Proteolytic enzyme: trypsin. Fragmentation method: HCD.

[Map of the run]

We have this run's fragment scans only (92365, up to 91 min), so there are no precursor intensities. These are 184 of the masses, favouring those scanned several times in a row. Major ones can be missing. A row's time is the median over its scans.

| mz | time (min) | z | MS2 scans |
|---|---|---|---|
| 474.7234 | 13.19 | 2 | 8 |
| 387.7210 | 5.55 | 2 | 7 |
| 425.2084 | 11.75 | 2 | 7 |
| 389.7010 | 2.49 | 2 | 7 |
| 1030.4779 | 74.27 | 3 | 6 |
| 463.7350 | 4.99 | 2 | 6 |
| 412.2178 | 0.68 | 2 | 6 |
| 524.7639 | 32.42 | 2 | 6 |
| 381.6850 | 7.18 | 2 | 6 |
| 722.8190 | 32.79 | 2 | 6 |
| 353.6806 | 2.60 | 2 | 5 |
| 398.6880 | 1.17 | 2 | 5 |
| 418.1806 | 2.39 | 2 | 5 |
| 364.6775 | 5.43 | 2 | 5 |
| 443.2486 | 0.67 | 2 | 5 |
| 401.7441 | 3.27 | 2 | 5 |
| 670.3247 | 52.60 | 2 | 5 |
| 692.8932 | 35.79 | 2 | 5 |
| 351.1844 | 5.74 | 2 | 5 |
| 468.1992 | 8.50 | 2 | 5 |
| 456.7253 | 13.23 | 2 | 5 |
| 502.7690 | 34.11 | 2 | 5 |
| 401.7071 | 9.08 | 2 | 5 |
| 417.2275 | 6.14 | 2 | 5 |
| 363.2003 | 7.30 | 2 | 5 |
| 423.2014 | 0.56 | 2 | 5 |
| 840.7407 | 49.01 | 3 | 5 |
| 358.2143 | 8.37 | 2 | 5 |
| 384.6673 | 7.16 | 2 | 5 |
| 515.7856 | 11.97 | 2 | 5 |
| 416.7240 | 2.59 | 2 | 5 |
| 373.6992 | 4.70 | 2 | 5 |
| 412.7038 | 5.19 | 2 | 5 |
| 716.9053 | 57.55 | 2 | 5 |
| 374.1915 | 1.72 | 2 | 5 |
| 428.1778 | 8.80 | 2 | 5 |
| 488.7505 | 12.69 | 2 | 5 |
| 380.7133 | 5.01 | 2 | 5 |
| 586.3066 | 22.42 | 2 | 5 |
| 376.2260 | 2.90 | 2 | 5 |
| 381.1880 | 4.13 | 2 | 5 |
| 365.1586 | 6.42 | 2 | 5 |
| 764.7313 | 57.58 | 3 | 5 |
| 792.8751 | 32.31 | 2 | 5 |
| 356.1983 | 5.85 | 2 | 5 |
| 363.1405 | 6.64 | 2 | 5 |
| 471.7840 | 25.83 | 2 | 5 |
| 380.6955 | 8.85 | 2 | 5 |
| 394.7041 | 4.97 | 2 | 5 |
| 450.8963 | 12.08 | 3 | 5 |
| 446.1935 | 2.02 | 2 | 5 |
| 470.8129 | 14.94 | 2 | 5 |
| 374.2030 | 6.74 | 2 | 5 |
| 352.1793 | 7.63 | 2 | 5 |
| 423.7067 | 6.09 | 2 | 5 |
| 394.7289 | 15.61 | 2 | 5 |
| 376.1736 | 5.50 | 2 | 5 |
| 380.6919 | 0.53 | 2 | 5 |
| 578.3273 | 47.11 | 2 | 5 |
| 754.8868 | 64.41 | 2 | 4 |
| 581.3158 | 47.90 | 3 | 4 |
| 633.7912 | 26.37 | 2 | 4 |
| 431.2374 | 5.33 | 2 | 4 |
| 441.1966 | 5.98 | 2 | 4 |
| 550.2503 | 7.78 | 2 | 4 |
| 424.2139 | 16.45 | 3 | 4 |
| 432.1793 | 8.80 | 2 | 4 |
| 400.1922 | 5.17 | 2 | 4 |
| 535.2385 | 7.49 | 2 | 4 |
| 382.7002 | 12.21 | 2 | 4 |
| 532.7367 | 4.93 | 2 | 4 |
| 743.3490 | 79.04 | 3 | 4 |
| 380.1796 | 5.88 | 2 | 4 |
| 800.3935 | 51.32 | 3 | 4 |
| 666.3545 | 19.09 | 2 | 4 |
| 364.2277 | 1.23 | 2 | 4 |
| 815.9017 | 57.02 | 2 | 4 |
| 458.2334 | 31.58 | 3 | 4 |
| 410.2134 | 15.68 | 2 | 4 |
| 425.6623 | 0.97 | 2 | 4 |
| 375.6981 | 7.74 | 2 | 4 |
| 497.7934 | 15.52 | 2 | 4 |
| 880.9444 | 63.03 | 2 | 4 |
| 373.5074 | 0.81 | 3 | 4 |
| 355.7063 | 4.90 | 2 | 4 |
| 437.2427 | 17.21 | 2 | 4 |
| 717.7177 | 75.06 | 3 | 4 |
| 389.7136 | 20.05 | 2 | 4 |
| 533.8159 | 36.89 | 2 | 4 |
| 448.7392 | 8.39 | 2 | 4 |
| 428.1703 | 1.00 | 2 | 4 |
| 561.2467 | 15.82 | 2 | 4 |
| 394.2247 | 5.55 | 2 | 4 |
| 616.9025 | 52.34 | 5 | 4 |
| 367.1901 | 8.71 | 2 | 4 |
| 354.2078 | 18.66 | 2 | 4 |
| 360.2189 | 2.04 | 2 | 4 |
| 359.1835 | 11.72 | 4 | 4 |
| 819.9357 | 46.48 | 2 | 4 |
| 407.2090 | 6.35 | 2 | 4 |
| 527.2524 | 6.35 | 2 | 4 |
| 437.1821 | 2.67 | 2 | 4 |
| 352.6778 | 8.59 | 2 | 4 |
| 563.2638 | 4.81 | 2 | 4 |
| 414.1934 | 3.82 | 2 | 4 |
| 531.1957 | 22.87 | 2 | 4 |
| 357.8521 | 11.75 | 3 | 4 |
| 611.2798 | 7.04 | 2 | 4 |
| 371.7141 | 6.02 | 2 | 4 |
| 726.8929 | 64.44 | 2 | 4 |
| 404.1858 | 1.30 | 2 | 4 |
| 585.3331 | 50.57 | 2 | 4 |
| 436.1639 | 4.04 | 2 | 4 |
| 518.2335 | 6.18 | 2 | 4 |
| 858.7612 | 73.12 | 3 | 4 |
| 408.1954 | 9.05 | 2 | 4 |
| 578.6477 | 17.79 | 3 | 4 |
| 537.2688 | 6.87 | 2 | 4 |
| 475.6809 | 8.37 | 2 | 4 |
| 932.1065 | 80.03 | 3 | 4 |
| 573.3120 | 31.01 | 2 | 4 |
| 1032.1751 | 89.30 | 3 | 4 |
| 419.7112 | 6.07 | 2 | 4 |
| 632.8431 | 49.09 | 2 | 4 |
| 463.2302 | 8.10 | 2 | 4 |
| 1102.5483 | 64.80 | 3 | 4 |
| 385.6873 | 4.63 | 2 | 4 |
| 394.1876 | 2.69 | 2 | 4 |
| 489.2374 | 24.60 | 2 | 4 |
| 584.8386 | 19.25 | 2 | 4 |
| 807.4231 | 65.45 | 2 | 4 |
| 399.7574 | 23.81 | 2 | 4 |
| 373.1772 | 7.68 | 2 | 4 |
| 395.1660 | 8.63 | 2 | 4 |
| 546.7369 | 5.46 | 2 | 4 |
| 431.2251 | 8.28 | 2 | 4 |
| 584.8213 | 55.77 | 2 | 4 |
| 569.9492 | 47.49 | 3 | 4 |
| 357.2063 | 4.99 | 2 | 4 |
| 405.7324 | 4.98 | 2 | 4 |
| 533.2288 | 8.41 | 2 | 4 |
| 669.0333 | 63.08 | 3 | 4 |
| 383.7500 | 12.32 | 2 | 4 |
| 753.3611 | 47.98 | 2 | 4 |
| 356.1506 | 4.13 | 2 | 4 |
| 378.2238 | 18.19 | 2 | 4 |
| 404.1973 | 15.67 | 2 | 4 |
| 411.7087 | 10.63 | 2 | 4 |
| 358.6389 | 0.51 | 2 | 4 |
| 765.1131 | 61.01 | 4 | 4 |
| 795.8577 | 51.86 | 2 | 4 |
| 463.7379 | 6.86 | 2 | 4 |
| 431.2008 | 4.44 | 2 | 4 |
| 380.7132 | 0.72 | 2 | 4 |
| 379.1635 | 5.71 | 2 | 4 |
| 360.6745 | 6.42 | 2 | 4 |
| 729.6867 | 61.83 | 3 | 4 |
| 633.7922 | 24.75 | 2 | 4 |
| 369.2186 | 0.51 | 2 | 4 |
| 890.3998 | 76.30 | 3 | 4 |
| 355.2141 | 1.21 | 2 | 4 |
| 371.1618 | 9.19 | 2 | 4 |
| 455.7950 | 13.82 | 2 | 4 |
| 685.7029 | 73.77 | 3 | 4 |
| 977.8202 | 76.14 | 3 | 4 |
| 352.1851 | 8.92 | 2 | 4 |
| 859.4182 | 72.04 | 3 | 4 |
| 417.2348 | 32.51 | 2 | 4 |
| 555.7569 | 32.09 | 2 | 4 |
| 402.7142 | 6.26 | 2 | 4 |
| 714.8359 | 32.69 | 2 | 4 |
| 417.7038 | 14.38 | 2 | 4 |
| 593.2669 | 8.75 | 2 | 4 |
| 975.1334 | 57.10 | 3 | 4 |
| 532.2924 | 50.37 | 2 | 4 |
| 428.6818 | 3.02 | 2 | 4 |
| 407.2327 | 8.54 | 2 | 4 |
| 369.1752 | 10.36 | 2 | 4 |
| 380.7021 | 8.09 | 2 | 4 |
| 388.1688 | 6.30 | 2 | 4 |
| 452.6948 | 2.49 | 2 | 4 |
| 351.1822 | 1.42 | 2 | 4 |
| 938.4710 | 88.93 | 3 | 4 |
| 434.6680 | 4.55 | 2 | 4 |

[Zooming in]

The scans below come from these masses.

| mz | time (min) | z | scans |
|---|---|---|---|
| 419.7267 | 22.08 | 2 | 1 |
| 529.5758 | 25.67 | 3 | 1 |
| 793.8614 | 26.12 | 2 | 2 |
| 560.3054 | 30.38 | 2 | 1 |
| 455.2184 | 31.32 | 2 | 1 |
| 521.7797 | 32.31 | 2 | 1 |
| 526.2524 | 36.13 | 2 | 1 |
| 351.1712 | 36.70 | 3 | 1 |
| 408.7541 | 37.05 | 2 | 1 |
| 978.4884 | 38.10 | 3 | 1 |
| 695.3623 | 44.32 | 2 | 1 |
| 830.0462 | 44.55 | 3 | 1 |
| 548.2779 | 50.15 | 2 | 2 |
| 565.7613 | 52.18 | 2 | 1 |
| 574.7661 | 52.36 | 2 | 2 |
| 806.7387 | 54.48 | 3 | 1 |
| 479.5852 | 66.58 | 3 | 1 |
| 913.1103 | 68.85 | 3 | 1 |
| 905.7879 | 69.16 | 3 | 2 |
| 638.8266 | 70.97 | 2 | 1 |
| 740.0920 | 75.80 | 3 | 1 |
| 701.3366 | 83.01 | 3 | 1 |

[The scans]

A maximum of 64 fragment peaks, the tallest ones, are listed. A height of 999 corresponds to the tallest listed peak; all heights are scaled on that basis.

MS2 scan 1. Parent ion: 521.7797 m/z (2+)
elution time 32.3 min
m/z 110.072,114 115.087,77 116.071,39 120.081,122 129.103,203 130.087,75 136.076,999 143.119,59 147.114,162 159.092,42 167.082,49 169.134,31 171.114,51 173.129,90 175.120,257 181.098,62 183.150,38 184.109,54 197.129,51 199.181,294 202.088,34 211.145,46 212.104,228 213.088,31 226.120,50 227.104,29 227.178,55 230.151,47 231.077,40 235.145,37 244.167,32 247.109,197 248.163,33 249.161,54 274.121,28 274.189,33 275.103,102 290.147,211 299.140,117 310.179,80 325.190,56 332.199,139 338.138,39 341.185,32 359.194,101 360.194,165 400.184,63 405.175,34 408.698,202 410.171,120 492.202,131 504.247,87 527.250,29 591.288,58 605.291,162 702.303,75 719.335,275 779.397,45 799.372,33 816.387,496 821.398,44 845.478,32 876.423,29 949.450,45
Interpretation: ILPNLSDDR (confidence 99%)
Peak assignments: y1 at 175.12, y2 at 290.15, y3 at 405.18, y4 at 492.20, y5 at 605.29, y6 at 719.34, y7 at 816.39, y7++ at 408.70, b2 at 227.18, y6-NH3 at 702.30, y7-NH3++ at 400.18, a2 at 199.18, LPN internal at 325.19, PNLSD internal at 527.25

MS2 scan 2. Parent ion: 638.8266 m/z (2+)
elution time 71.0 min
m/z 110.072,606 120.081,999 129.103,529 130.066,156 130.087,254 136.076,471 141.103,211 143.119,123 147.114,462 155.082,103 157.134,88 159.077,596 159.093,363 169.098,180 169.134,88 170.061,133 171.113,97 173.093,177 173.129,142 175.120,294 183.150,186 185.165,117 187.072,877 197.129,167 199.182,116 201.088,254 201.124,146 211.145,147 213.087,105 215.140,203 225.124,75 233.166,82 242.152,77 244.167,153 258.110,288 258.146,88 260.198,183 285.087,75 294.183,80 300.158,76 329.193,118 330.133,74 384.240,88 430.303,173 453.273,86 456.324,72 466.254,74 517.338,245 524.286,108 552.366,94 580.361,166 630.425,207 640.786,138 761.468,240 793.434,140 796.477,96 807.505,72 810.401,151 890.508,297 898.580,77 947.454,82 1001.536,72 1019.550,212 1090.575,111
Interpretation: DAAEEMLSGLLK (confidence 99%)
Peak assignments: y1 at 147.11, y2 at 260.20, y4 at 430.30, y5 at 517.34, y6 at 630.43, y7 at 761.47, y8 at 890.51, y9 at 1019.55, y10 at 1090.58, b2 at 187.07, b3 at 258.11, y1-H2O at 129.10, y1-NH3 at 130.09, y9-H2O at 1001.54, a2 at 159.08, LSG internal at 258.15, AEE internal at 330.13

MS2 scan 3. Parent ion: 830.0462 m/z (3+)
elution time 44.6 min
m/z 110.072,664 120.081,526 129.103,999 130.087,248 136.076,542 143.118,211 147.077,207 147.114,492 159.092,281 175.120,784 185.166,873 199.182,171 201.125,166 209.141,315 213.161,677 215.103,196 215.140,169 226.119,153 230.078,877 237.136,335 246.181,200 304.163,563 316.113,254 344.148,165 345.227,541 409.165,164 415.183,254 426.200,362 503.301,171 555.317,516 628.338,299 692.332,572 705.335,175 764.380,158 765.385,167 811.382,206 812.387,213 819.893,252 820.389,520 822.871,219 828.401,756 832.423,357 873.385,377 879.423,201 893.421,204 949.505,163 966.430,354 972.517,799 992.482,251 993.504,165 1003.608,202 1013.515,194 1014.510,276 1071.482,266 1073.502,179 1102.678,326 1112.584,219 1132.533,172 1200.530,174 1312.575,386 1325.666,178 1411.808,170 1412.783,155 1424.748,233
Interpretation: DNLTLWTSDLEEGGEHSKGDER (confidence 90%)
Peak assignments: y1 at 175.12, y2 at 304.16, y7 at 828.40, y10 at 1071.48, y11 at 1200.53, y15++ at 822.87, y16++ at 873.39, y17++ at 966.43, y19++ at 1073.50, b2 at 230.08, y7-NH3 at 811.38, b4-H2O at 426.20, EEG internal at 316.11, immonium H at 110.07, immonium W at 159.09, y7-NH3 isotope at 812.39

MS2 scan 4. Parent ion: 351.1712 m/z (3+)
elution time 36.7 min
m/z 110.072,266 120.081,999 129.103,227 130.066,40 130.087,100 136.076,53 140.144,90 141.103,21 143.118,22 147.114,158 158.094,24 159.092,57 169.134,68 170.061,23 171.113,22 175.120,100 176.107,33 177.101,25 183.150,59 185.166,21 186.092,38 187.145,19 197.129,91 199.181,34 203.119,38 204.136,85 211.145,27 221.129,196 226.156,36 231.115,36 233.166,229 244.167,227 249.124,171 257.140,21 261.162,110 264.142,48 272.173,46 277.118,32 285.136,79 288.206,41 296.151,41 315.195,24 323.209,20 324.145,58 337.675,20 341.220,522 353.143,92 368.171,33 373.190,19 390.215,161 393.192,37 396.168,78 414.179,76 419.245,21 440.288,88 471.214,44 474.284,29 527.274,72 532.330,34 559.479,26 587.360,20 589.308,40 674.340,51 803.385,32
Interpretation: TFEFHWGK (confidence 99%)
Peak assignments: y1 at 147.11, y2 at 204.14, y3 at 390.22, y4 at 527.27, y4++ at 264.14, y5 at 674.34, y5++ at 337.68, y6 at 803.39, b2 at 249.12, y1-H2O at 129.10, y1-NH3 at 130.09, y3-NH3 at 373.19, y6-H2O++ at 393.19, b2-H2O at 231.12, a2 at 221.13, FH-CO internal at 257.14, FE internal at 277.12, FH internal at 285.14, HW-CO internal at 296.15, HW internal at 324.15, EFH-H2O internal at 396.17, EFH internal at 414.18, FHW internal at 471.21, immonium H at 110.07, immonium F at 120.08, immonium W at 159.09

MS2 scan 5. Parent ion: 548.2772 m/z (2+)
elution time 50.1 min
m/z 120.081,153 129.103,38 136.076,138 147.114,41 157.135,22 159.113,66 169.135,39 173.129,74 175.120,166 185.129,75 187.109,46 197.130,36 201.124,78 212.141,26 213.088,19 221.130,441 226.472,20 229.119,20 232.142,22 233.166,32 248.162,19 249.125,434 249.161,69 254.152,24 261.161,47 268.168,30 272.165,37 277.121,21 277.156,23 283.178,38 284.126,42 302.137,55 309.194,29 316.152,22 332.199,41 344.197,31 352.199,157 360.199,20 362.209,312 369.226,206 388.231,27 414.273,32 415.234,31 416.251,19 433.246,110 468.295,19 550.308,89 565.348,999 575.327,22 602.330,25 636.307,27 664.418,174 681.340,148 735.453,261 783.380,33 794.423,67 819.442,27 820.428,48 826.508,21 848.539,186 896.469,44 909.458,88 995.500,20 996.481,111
Interpretation: VSDIMFLDR (confidence 99%)
Peak assignments: y1 at 175.12, y4 at 550.31, y5 at 681.34, y6 at 794.42, y7 at 909.46, y8 at 996.48, b2 at 187.11, b3 at 302.14, b3-H2O at 284.13, a2 at 159.11, immonium F at 120.08

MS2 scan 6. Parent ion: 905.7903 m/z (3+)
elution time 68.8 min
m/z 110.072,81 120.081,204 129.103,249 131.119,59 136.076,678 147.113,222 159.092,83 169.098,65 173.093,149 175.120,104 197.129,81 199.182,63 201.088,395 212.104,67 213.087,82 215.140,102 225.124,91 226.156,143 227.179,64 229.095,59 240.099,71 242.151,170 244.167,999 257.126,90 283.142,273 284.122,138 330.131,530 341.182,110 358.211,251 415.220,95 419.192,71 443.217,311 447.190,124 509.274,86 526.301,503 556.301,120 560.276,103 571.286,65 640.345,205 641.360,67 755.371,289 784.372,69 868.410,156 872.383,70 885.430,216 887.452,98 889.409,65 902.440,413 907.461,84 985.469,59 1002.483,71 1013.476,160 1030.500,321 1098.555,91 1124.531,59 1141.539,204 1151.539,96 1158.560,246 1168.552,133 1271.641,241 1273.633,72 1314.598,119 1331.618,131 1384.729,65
Interpretation: AEEILNNTPDAYILQQFDNPANPK (confidence 90%)
Peak assignments: y1 at 147.11, y2 at 244.17, y3 at 358.21, y5 at 526.30, y6 at 640.35, y7 at 755.37, y8 at 902.44, y9 at 1030.50, y10 at 1158.56, y11 at 1271.64, y12 at 1384.73, b2 at 201.09, b3 at 330.13, b4 at 443.22, b5 at 556.30, b8 at 885.43, b11 at 1168.55, b12 at 1331.62, y1-H2O at 129.10, y2-H2O at 226.16, y3-NH3 at 341.18, y5-NH3 at 509.27, y9-NH3 at 1013.48, y10-NH3 at 1141.54, b8-NH3 at 868.41, b12-NH3 at 1314.60, a2 at 173.09, a4 at 415.22, PA internal at 169.10, NP internal at 212.10, PD internal at 213.09, NN internal at 229.10, LQ internal at 242.15, QQ internal at 257.13, NPA internal at 283.14, PDAY internal at 447.19, PDAYI internal at 560.28, immonium F at 120.08, immonium Y at 136.08

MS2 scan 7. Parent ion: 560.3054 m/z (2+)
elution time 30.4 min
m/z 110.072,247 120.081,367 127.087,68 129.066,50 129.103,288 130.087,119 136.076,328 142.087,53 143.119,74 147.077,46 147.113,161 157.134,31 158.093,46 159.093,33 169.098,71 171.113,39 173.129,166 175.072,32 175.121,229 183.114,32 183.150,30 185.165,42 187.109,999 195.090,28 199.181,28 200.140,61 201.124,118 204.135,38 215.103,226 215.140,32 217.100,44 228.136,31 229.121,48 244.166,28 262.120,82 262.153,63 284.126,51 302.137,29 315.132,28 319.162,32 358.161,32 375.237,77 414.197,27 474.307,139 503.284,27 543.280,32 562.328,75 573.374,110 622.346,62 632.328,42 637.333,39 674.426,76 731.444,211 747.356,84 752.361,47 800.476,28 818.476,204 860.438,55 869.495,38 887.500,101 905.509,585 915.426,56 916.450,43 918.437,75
Interpretation: DVSSGTVVISR (confidence 99%)
Peak assignments: y1 at 175.12, y2 at 262.15, y3 at 375.24, y4 at 474.31, y5 at 573.37, y6 at 674.43, y7 at 731.44, y8 at 818.48, y9 at 905.51, b2 at 215.10, b3 at 302.14, y1-NH3 at 158.09, y9-H2O at 887.50, b3-H2O at 284.13, a2 at 187.11, SS-CO internal at 147.08, TV-CO internal at 173.13, SS internal at 175.07, TV-H2O internal at 183.11, TV internal at 201.12

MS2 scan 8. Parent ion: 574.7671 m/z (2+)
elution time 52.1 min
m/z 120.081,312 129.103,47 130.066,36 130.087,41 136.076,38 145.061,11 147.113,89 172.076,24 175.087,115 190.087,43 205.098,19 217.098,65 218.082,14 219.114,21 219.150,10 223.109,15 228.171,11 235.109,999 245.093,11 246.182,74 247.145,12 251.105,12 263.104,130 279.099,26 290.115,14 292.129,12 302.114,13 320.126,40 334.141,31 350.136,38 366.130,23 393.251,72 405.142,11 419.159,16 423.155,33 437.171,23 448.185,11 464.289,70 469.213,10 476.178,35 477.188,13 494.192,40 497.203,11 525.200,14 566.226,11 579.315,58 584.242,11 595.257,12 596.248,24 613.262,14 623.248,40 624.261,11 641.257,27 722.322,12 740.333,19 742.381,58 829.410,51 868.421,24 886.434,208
Interpretation: DFGSYDAFVK (confidence 99%)
Peak assignments: y1 at 147.11, y2 at 246.18, y3 at 393.25, y4 at 464.29, y5 at 579.32, y6 at 742.38, y7 at 829.41, y8 at 886.43, b2 at 263.10, b3 at 320.13, y1-H2O at 129.10, y1-NH3 at 130.09, y2-H2O at 228.17, y8-H2O at 868.42, b2-H2O at 245.09, b3-H2O at 302.11, a2 at 235.11, a3 at 292.13, GS internal at 145.06, FG internal at 205.10, AF internal at 219.11, FV-CO internal at 219.15, SY-CO internal at 223.11, FV internal at 247.15, SY internal at 251.11, YD internal at 279.10, DAF internal at 334.14, YDA internal at 350.14, SYD internal at 366.13, GSYD internal at 423.16, SYDA internal at 437.17, YDAF internal at 497.20, immonium F at 120.08, immonium Y at 136.08

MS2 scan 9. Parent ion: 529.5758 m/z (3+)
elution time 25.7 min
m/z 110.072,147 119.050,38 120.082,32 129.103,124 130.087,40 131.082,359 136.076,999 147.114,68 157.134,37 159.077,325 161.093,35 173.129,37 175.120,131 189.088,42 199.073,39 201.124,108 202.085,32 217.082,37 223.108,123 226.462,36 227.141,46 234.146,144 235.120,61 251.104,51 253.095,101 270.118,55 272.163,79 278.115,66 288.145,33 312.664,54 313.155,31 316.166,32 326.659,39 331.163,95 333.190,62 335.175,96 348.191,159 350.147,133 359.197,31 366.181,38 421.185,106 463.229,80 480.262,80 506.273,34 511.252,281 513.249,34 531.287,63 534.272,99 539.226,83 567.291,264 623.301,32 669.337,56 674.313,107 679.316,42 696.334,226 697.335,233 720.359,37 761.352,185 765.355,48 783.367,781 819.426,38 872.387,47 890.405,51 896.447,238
Interpretation: APHDLYESYYNSK (confidence 99%)
Peak assignments: y1 at 147.11, y2 at 234.15, y3 at 348.19, y4 at 511.25, y5 at 674.31, y6 at 761.35, y7 at 890.41, b4 at 421.19, b5 at 534.27, b6 at 697.34, y1-H2O at 129.10, y1-NH3 at 130.09, y3-NH3 at 331.16, y7-H2O at 872.39, b3-H2O at 288.15, b6-H2O at 679.32, a5 at 506.27, a6 at 669.34, PHD internal at 350.15, HDL internal at 366.18, immonium H at 110.07, immonium Y at 136.08

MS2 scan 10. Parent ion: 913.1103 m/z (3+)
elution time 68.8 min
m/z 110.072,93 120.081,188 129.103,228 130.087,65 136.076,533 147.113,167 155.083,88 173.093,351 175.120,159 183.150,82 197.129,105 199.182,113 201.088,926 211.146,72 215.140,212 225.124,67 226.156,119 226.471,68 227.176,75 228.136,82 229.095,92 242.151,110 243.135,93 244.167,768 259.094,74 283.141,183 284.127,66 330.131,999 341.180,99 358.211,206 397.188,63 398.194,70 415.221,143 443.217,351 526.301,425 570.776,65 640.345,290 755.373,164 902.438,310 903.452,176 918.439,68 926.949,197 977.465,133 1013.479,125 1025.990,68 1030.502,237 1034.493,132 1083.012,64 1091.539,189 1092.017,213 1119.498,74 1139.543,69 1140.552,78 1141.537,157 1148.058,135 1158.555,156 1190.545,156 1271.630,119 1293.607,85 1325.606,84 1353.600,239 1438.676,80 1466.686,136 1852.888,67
Compared with scan 6, the neutral mass is about 21.96 Da heavier. Shared peaks include scan 6's y3, y5, y6, y7, y8, y9, y10 and y11. Shifted by that mass: that scan's b12 to 1353.60.
Interpretation: AEEILNNTPDAYILQQFDNPANPK and a sodium ion in place of a proton (+21.982 Da), position not fixed by the fragments (confidence 90%)
Peak assignments: y1 at 147.11, y2 at 244.17, y3 at 358.21, y5 at 526.30, y6 at 640.35, y7 at 755.37, y8 at 902.44, y9 at 1030.50, y10 at 1158.56, y11 at 1271.63, y16 at 1852.89, y16++ at 926.95, y17++ at 977.47, y18++ at 1034.49, y20++ at 1148.06, b2 at 201.09, b3 at 330.13, b4 at 443.22, b10 at 1119.50, b11 at 1190.55, b12 at 1353.60, b13 at 1466.69, y1-H2O at 129.10, y1-NH3 at 130.09, y2-H2O at 226.16, y3-NH3 at 341.18, y9-NH3 at 1013.48, y10-H2O at 1140.55, y10-NH3 at 1141.54, y10-H2O++ at 570.78, y16-NH3++ at 918.44, y18-NH3++ at 1025.99, y19-NH3++ at 1083.01, y20-NH3++ at 1139.54, a2 at 173.09, a4 at 415.22, a12 at 1325.61, IL-CO internal at 199.18, EI-CO internal at 215.14, EI-H2O internal at 225.12, IL internal at 227.18, LN internal at 228.14, NN internal at 229.10, LQ internal at 242.15, EI internal at 243.14, EE internal at 259.09, NPA internal at 283.14, NPAN internal at 397.19, immonium F at 120.08, immonium Y at 136.08

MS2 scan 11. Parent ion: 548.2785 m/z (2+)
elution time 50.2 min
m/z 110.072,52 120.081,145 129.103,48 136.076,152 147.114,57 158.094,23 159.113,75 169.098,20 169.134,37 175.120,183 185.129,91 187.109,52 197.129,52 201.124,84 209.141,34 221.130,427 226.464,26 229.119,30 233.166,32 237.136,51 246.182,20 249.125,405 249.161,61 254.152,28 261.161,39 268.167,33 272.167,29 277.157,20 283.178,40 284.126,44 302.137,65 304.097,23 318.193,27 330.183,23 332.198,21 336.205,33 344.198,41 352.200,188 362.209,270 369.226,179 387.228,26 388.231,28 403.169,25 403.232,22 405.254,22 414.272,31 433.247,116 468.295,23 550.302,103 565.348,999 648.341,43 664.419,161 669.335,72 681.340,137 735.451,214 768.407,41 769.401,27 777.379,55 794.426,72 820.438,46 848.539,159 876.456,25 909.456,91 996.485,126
Same precursor as scan 5 and at about the same time. Recurring here: scan 5's b2, b3, y1, y4, y5, y6, y7 and y8.
Interpretation: VSDIMFLDR (confidence 99%)
Peak assignments: y1 at 175.12, y3 at 403.23, y4 at 550.30, y5 at 681.34, y6 at 794.43, y7 at 909.46, y8 at 996.49, b2 at 187.11, b3 at 302.14, y1-NH3 at 158.09, b2-H2O at 169.10, b3-H2O at 284.13, a2 at 159.11, immonium F at 120.08
Likely co-fragmented peptide: HVVFGEVVEGMDVVK (3+), giving y1 at 147.11, b2 at 237.14, y2 at 246.18, b3 at 336.21, y6 at 648.34, b6 at 669.34, b7 at 768.41, y8 at 876.46

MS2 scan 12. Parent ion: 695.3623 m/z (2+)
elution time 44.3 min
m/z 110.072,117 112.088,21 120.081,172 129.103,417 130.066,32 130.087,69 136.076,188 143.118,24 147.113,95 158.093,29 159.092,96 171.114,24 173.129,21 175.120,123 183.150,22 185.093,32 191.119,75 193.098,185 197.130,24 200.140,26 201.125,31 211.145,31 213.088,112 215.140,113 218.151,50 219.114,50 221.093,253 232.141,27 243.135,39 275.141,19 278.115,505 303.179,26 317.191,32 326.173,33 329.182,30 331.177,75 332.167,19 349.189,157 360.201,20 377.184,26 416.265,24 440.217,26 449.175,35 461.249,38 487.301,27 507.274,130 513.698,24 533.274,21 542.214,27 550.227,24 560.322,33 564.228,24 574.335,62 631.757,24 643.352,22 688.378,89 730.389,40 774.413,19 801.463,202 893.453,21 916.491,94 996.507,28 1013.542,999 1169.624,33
Interpretation: GYGVPDLNSAVAAR (confidence 99%)
Peak assignments: y1 at 175.12, y4 at 416.27, y5 at 487.30, y6 at 574.34, y7 at 688.38, y8 at 801.46, y9 at 916.49, y10 at 1013.54, y10++ at 507.27, y12 at 1169.62, b2 at 221.09, b3 at 278.12, b4 at 377.18, y1-NH3 at 158.09, y10-NH3 at 996.51, a2 at 193.10, a4 at 349.19, AV-CO internal at 143.12, AV internal at 171.11, PD-CO internal at 185.09, VP internal at 197.13, PD internal at 213.09, PDL internal at 326.17, SAVA internal at 329.18, PDLN internal at 440.22, immonium R-NH3 at 112.09, immonium Y at 136.08

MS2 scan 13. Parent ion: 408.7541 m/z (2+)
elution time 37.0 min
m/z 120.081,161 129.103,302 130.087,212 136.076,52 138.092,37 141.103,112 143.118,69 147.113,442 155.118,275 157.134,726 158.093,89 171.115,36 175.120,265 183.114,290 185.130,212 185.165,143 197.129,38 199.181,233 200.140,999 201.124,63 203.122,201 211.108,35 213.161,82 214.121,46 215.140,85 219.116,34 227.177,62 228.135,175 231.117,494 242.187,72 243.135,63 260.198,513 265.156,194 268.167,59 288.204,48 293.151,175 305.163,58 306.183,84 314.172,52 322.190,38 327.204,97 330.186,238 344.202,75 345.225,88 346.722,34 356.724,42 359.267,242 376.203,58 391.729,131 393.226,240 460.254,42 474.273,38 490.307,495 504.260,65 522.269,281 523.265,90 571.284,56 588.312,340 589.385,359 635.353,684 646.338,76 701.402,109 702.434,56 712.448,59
Interpretation: NLVMVLK (confidence 98%)
Peak assignments: y1 at 147.11, y2 at 260.20, y3 at 359.27, y4 at 490.31, b2 at 228.14, b3 at 327.20, y1-H2O at 129.10, y1-NH3 at 130.09, y2-H2O at 242.19, b2-NH3 at 211.11, a2 at 200.14, VMV internal at 330.19, LVM internal at 344.20

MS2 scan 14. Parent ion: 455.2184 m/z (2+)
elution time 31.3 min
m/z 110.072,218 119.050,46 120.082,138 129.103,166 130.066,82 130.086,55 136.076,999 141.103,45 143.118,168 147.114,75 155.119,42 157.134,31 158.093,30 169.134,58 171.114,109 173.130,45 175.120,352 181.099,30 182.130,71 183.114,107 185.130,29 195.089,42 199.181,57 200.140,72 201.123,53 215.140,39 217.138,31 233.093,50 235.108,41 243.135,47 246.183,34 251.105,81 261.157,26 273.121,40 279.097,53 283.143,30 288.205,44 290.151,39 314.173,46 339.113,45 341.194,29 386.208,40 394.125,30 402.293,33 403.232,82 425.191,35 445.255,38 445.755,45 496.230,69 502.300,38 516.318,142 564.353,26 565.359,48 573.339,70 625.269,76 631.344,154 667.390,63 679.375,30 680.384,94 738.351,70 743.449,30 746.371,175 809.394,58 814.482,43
Interpretation: YN[Deamidated]DLLDR (confidence 99%)
Peak assignments: y1 at 175.12, y2 at 290.15, y3 at 403.23, y4 at 516.32, y5 at 631.34, y6 at 746.37, b2 at 279.10, b3 at 394.13, y1-NH3 at 158.09, y2-NH3 at 273.12, y3-NH3 at 386.21, a2 at 251.11, immonium Y at 136.08

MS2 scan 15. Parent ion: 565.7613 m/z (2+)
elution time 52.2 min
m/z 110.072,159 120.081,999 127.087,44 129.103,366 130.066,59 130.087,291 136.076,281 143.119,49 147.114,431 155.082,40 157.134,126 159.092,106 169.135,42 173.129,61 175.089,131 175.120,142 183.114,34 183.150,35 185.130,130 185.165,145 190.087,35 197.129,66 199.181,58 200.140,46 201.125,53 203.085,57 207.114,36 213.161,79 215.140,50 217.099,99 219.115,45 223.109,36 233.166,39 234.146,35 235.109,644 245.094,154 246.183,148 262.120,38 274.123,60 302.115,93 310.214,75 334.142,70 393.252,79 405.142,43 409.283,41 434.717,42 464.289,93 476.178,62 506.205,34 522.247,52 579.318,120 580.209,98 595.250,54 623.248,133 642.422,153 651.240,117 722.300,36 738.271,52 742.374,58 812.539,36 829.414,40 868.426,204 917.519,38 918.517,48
Compared with scan 8, this peptide measures about 18.01 Da lighter. Shared peaks include scan 8's y1, y2, y3, y4, y5, y6 and y7. Shifted by that mass: scan 8's b2 to 245.09, b3 to 302.12.
Interpretation: D[Dehydrated]FGSYDAFVK (confidence 85%)
Peak assignments: y1 at 147.11, y2 at 246.18, y3 at 393.25, y4 at 464.29, y5 at 579.32, y6 at 742.37, y7 at 829.41, b2 at 245.09, b3 at 302.12, b7 at 738.27, y1-H2O at 129.10, y1-NH3 at 130.09, y8-H2O at 868.43, y8-H2O++ at 434.72, a2 at 217.10, a3 at 274.12, AF internal at 219.12, DAF internal at 334.14, immonium F at 120.08, immonium Y at 136.08

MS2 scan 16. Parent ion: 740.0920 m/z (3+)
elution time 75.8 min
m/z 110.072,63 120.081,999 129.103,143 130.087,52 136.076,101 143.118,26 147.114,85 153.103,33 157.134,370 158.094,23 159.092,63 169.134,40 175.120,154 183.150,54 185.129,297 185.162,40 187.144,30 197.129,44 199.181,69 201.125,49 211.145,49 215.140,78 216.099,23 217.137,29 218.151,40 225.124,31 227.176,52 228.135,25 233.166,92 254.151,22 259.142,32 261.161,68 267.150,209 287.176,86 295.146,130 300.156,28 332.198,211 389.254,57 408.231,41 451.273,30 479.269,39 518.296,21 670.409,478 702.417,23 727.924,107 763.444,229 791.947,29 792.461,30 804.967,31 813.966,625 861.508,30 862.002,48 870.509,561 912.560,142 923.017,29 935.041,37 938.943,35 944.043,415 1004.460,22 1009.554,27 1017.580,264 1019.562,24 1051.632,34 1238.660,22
Interpretation: ALFFLTADGTLRPIAIELTR (confidence 99%)
Peak assignments: y1 at 175.12, y3 at 389.25, y4 at 518.30, y6 at 702.42, y8 at 912.56, y12++ at 670.41, y13++ at 727.92, y14++ at 763.44, y15++ at 813.97, y16++ at 870.51, y17++ at 944.04, y18++ at 1017.58, b2 at 185.13, b3 at 332.20, b4 at 479.27, y1-NH3 at 158.09, y2-NH3 at 259.14, y9-NH3 at 1051.63, y15-H2O++ at 804.97, y16-H2O++ at 861.51, y16-NH3++ at 862.00, y17-H2O++ at 935.04, a2 at 157.13, a4 at 451.27, PI-CO internal at 183.15, LT-CO internal at 187.14, LT-H2O internal at 197.13, PI internal at 211.15, LT internal at 215.14, LF-CO internal at 233.17, LF internal at 261.16, FF-CO internal at 267.15, FF internal at 295.15, LFF internal at 408.23, immonium F at 120.08

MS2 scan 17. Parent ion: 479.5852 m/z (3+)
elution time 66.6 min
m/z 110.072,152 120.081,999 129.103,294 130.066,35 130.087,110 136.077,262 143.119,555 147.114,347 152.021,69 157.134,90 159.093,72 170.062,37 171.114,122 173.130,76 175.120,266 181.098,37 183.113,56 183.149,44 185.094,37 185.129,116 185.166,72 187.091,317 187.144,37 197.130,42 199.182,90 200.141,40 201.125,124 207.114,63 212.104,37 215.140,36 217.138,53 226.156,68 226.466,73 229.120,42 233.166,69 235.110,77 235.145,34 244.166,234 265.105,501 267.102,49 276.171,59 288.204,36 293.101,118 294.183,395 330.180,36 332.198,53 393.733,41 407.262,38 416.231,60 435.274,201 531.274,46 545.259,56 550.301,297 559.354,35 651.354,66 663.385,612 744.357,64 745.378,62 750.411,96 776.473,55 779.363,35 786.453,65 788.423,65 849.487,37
Interpretation: GLFSLMHYLMPK (confidence 90%)
Peak assignments: y1 at 147.11, y2 at 244.17, y5 at 651.35, y6 at 788.42, b2 at 171.11, y1-H2O at 129.10, y1-NH3 at 130.09, y2-H2O at 226.16, a2 at 143.12, LMHY internal at 545.26, immonium H at 110.07, immonium F at 120.08, immonium Y at 136.08

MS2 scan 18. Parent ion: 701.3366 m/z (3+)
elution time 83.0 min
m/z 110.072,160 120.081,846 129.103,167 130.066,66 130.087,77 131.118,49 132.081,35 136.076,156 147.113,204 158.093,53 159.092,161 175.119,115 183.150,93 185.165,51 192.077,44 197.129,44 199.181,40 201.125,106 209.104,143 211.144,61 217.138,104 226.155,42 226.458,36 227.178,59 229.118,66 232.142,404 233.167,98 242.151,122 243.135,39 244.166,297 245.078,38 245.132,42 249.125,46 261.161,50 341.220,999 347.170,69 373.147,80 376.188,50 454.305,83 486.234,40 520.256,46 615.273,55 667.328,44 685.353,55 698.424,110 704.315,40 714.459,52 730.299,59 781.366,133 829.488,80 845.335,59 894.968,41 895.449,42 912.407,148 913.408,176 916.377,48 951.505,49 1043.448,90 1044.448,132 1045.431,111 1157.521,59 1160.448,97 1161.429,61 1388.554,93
Interpretation: WGELEDDAEDLDFLLPPK (confidence 99%)
Peak assignments: y1 at 147.11, y2 at 244.17, y3 at 341.22, y4 at 454.31, y6 at 714.46, y7 at 829.49, b3 at 373.15, b4 at 486.23, b5 at 615.27, b6 at 730.30, b7 at 845.34, b8 at 916.38, b9 at 1045.43, b10 at 1160.45, b12 at 1388.55, y1-H2O at 129.10, y1-NH3 at 130.09, y2-H2O at 226.16, LP-CO internal at 183.15, LL-CO internal at 199.18, DL-CO internal at 201.13, LP internal at 211.14, LL internal at 227.18, DL internal at 229.12, FL-CO internal at 233.17, EL internal at 243.14, ED internal at 245.08, FL internal at 261.16, LDF internal at 376.19, immonium F at 120.08, immonium W at 159.09

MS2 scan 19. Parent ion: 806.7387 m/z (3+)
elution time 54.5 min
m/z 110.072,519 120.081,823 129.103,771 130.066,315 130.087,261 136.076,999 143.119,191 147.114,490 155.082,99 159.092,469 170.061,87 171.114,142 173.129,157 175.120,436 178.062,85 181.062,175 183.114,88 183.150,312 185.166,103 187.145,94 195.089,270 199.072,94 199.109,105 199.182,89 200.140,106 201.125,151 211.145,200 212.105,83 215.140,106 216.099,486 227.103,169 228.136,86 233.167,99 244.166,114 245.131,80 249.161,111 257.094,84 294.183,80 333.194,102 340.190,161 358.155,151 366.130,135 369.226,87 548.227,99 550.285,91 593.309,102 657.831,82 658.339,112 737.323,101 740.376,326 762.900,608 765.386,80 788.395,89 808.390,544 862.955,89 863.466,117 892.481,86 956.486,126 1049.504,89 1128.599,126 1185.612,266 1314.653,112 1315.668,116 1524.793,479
Interpretation: SQSDYISIPIEGPYKPAAYRY (confidence 90%)
Peak assignments: y6 at 740.38, y9 at 1128.60, y10 at 1185.61, y10++ at 593.31, y11 at 1314.65, y11++ at 657.83, y13 at 1524.79, y13++ at 762.90, y15++ at 862.96, b2 at 216.10, b2-NH3 at 199.07, PIE internal at 340.19, SDY internal at 366.13, immonium Y at 136.08

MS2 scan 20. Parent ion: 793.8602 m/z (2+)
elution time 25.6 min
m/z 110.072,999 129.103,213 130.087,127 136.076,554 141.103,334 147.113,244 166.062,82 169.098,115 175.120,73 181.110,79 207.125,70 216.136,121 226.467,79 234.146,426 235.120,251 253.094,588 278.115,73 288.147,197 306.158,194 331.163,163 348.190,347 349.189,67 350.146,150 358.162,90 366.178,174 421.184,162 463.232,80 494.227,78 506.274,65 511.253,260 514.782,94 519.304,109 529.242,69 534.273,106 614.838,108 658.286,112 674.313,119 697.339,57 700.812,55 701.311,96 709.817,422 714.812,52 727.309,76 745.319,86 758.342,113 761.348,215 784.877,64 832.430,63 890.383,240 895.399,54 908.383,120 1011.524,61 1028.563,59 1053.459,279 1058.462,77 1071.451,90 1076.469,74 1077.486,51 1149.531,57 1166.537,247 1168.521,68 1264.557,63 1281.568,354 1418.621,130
Same neutral mass as scan 9, in a different charge state and at about the same time. The peaks in common include that scan's b5, b6, y1, y2, y3, y4, y5 and y6.
Interpretation: APHDLYESYYNSK (confidence 99%)
Peak assignments: y1 at 147.11, y2 at 234.15, y3 at 348.19, y4 at 511.25, y5 at 674.31, y6 at 761.35, y7 at 890.38, y8 at 1053.46, y9 at 1166.54, y10 at 1281.57, y11 at 1418.62, y11++ at 709.82, y12++ at 758.34, b2 at 169.10, b3 at 306.16, b4 at 421.18, b5 at 534.27, b6 at 697.34, b9 at 1076.47, y1-H2O at 129.10, y1-NH3 at 130.09, y2-H2O at 216.14, y3-NH3 at 331.16, y4-NH3 at 494.23, y10-NH3 at 1264.56, y11-H2O++ at 700.81, y11-NH3++ at 701.31, b3-H2O at 288.15, b8-H2O at 895.40, b9-H2O at 1058.46, a2 at 141.10, a5 at 506.27, PH-CO internal at 207.13, PH internal at 235.12, HD internal at 253.09, YN internal at 278.12, PHD internal at 350.15, HDL internal at 366.18, PHDL internal at 463.23, HDLY internal at 529.24, immonium H at 110.07, immonium Y at 136.08

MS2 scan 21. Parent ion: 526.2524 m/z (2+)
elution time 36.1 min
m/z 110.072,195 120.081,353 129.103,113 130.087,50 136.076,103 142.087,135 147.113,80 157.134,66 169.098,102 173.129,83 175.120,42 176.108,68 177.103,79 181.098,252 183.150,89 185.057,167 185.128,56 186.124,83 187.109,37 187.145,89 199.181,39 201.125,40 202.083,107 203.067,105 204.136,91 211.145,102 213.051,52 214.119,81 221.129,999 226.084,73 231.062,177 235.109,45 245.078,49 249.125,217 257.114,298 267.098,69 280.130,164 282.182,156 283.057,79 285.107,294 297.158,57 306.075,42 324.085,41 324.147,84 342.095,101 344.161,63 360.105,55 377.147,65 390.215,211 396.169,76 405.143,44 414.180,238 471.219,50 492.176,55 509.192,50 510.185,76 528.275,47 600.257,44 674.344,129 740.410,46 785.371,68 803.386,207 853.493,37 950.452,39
Same neutral mass as scan 4, in a different charge state. Recurring here: scan 4's b2, y1, y2, y3, y5 and y6.
Interpretation: TFEFHWGK (confidence 99%)
Peak assignments: y1 at 147.11, y2 at 204.14, y3 at 390.22, y5 at 674.34, y6 at 803.39, y7 at 950.45, b2 at 249.13, y1-H2O at 129.10, y1-NH3 at 130.09, y2-H2O at 186.12, y2-NH3 at 187.11, y6-H2O at 785.37, a2 at 221.13, EFH-H2O internal at 396.17, EFH internal at 414.18, FHW internal at 471.22, EFHW internal at 600.26, immonium H at 110.07, immonium F at 120.08

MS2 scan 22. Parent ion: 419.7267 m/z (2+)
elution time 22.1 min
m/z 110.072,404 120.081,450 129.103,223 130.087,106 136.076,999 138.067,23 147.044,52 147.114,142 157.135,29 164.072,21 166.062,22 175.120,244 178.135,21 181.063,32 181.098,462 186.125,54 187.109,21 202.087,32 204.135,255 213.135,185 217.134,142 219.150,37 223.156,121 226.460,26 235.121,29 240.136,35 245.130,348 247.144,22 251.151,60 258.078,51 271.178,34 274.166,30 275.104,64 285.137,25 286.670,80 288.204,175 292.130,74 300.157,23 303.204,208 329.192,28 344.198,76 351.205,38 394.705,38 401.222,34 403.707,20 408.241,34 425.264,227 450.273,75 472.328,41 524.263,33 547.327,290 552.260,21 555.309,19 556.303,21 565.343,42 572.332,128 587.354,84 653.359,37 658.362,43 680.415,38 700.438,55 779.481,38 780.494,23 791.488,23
Interpretation: YQPFVGK (confidence 98%)
Peak assignments: y1 at 147.11, y2 at 204.14, y3 at 303.20, y4 at 450.27, y5 at 547.33, y5++ at 274.17, b2 at 292.13, y1-H2O at 129.10, y1-NH3 at 130.09, y2-H2O at 186.13, y2-NH3 at 187.11, y6-NH3 at 658.36, b2-NH3 at 275.10, PF-CO internal at 217.13, FV-CO internal at 219.15, PF internal at 245.13, FV internal at 247.14, PFV internal at 344.20, PFVG internal at 401.22, immonium F at 120.08, immonium Y at 136.08

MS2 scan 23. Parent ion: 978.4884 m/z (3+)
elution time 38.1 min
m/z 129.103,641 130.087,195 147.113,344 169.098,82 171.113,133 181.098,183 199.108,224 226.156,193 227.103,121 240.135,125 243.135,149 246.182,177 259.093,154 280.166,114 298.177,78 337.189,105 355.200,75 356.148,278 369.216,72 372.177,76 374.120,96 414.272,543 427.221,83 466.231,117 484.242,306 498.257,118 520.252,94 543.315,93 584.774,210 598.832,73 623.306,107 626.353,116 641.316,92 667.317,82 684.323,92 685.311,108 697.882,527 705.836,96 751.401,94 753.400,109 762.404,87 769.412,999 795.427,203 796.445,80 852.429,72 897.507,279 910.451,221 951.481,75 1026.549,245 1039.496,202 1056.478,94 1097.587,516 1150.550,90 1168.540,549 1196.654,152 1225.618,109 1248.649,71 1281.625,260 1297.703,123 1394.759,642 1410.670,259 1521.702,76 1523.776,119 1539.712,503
Interpretation: KPEEPTIDEELEEPTVAEKPEEPAVK (confidence 99%)
Peak assignments: y1 at 147.11, y2 at 246.18, y4 at 414.27, y5 at 543.32, y7 at 769.41, y8 at 897.51, y9 at 1026.55, y10 at 1097.59, y11 at 1196.65, y11++ at 598.83, y12 at 1297.70, y13 at 1394.76, y13++ at 697.88, y14++ at 762.40, y22++ at 1225.62, b2 at 226.16, b3 at 355.20, b4 at 484.24, b7 at 795.43, b8 at 910.45, b9 at 1039.50, b9++ at 520.25, b10 at 1168.54, b10++ at 584.77, b11 at 1281.63, b11++ at 641.32, b12 at 1410.67, b12++ at 705.84, b13 at 1539.71, y1-H2O at 129.10, y1-NH3 at 130.09, y7-H2O at 751.40, y14-H2O++ at 753.40, b3-H2O at 337.19, b3-H2O++ at 169.10, b4-H2O at 466.23, b13-H2O at 1521.70, VA internal at 171.11, PT-H2O internal at 181.10, PT internal at 199.11, PE internal at 227.10, EL internal at 243.14, EE internal at 259.09, PTV-H2O internal at 280.17, PTV internal at 298.18, PEE internal at 356.15, PTVA internal at 369.22, EEL internal at 372.18, DEE internal at 374.12, PTID internal at 427.22, PTVAE internal at 498.26, PEEPAV internal at 623.31, PTVAEK internal at 626.35

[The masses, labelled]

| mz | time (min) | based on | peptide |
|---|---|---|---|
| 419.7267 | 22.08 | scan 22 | YQPFVGK |
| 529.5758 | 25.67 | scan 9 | APHDLYESYYNSK |
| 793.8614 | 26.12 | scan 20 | APHDLYESYYNSK |
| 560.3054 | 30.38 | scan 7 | DVSSGTVVISR |
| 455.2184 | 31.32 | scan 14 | YN[Deamidated]DLLDR |
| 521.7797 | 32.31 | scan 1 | ILPNLSDDR |
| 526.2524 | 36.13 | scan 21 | TFEFHWGK |
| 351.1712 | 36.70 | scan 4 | TFEFHWGK |
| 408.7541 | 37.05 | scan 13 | NLVMVLK |
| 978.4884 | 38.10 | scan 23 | KPEEPTIDEELEEPTVAEKPEEPAVK |
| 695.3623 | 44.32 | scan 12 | GYGVPDLNSAVAAR |
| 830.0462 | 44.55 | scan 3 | DNLTLWTSDLEEGGEHSKGDER |
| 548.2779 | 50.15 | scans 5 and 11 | VSDIMFLDR |
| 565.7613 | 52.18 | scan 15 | D[Dehydrated]FGSYDAFVK |
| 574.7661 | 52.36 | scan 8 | DFGSYDAFVK |
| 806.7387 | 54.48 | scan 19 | SQSDYISIPIEGPYKPAAYRY |
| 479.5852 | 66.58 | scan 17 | GLFSLMHYLMPK |
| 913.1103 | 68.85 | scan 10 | AEEILNNTPDAYILQQFDNPANPK and a sodium ion in place of a proton (+21.982 Da), position not fixed by the fragments |
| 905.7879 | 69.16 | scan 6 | AEEILNNTPDAYILQQFDNPANPK |
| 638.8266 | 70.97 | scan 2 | DAAEEMLSGLLK |
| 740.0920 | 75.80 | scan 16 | ALFFLTADGTLRPIAIELTR |
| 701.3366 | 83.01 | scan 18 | WGELEDDAEDLDFLLPPK |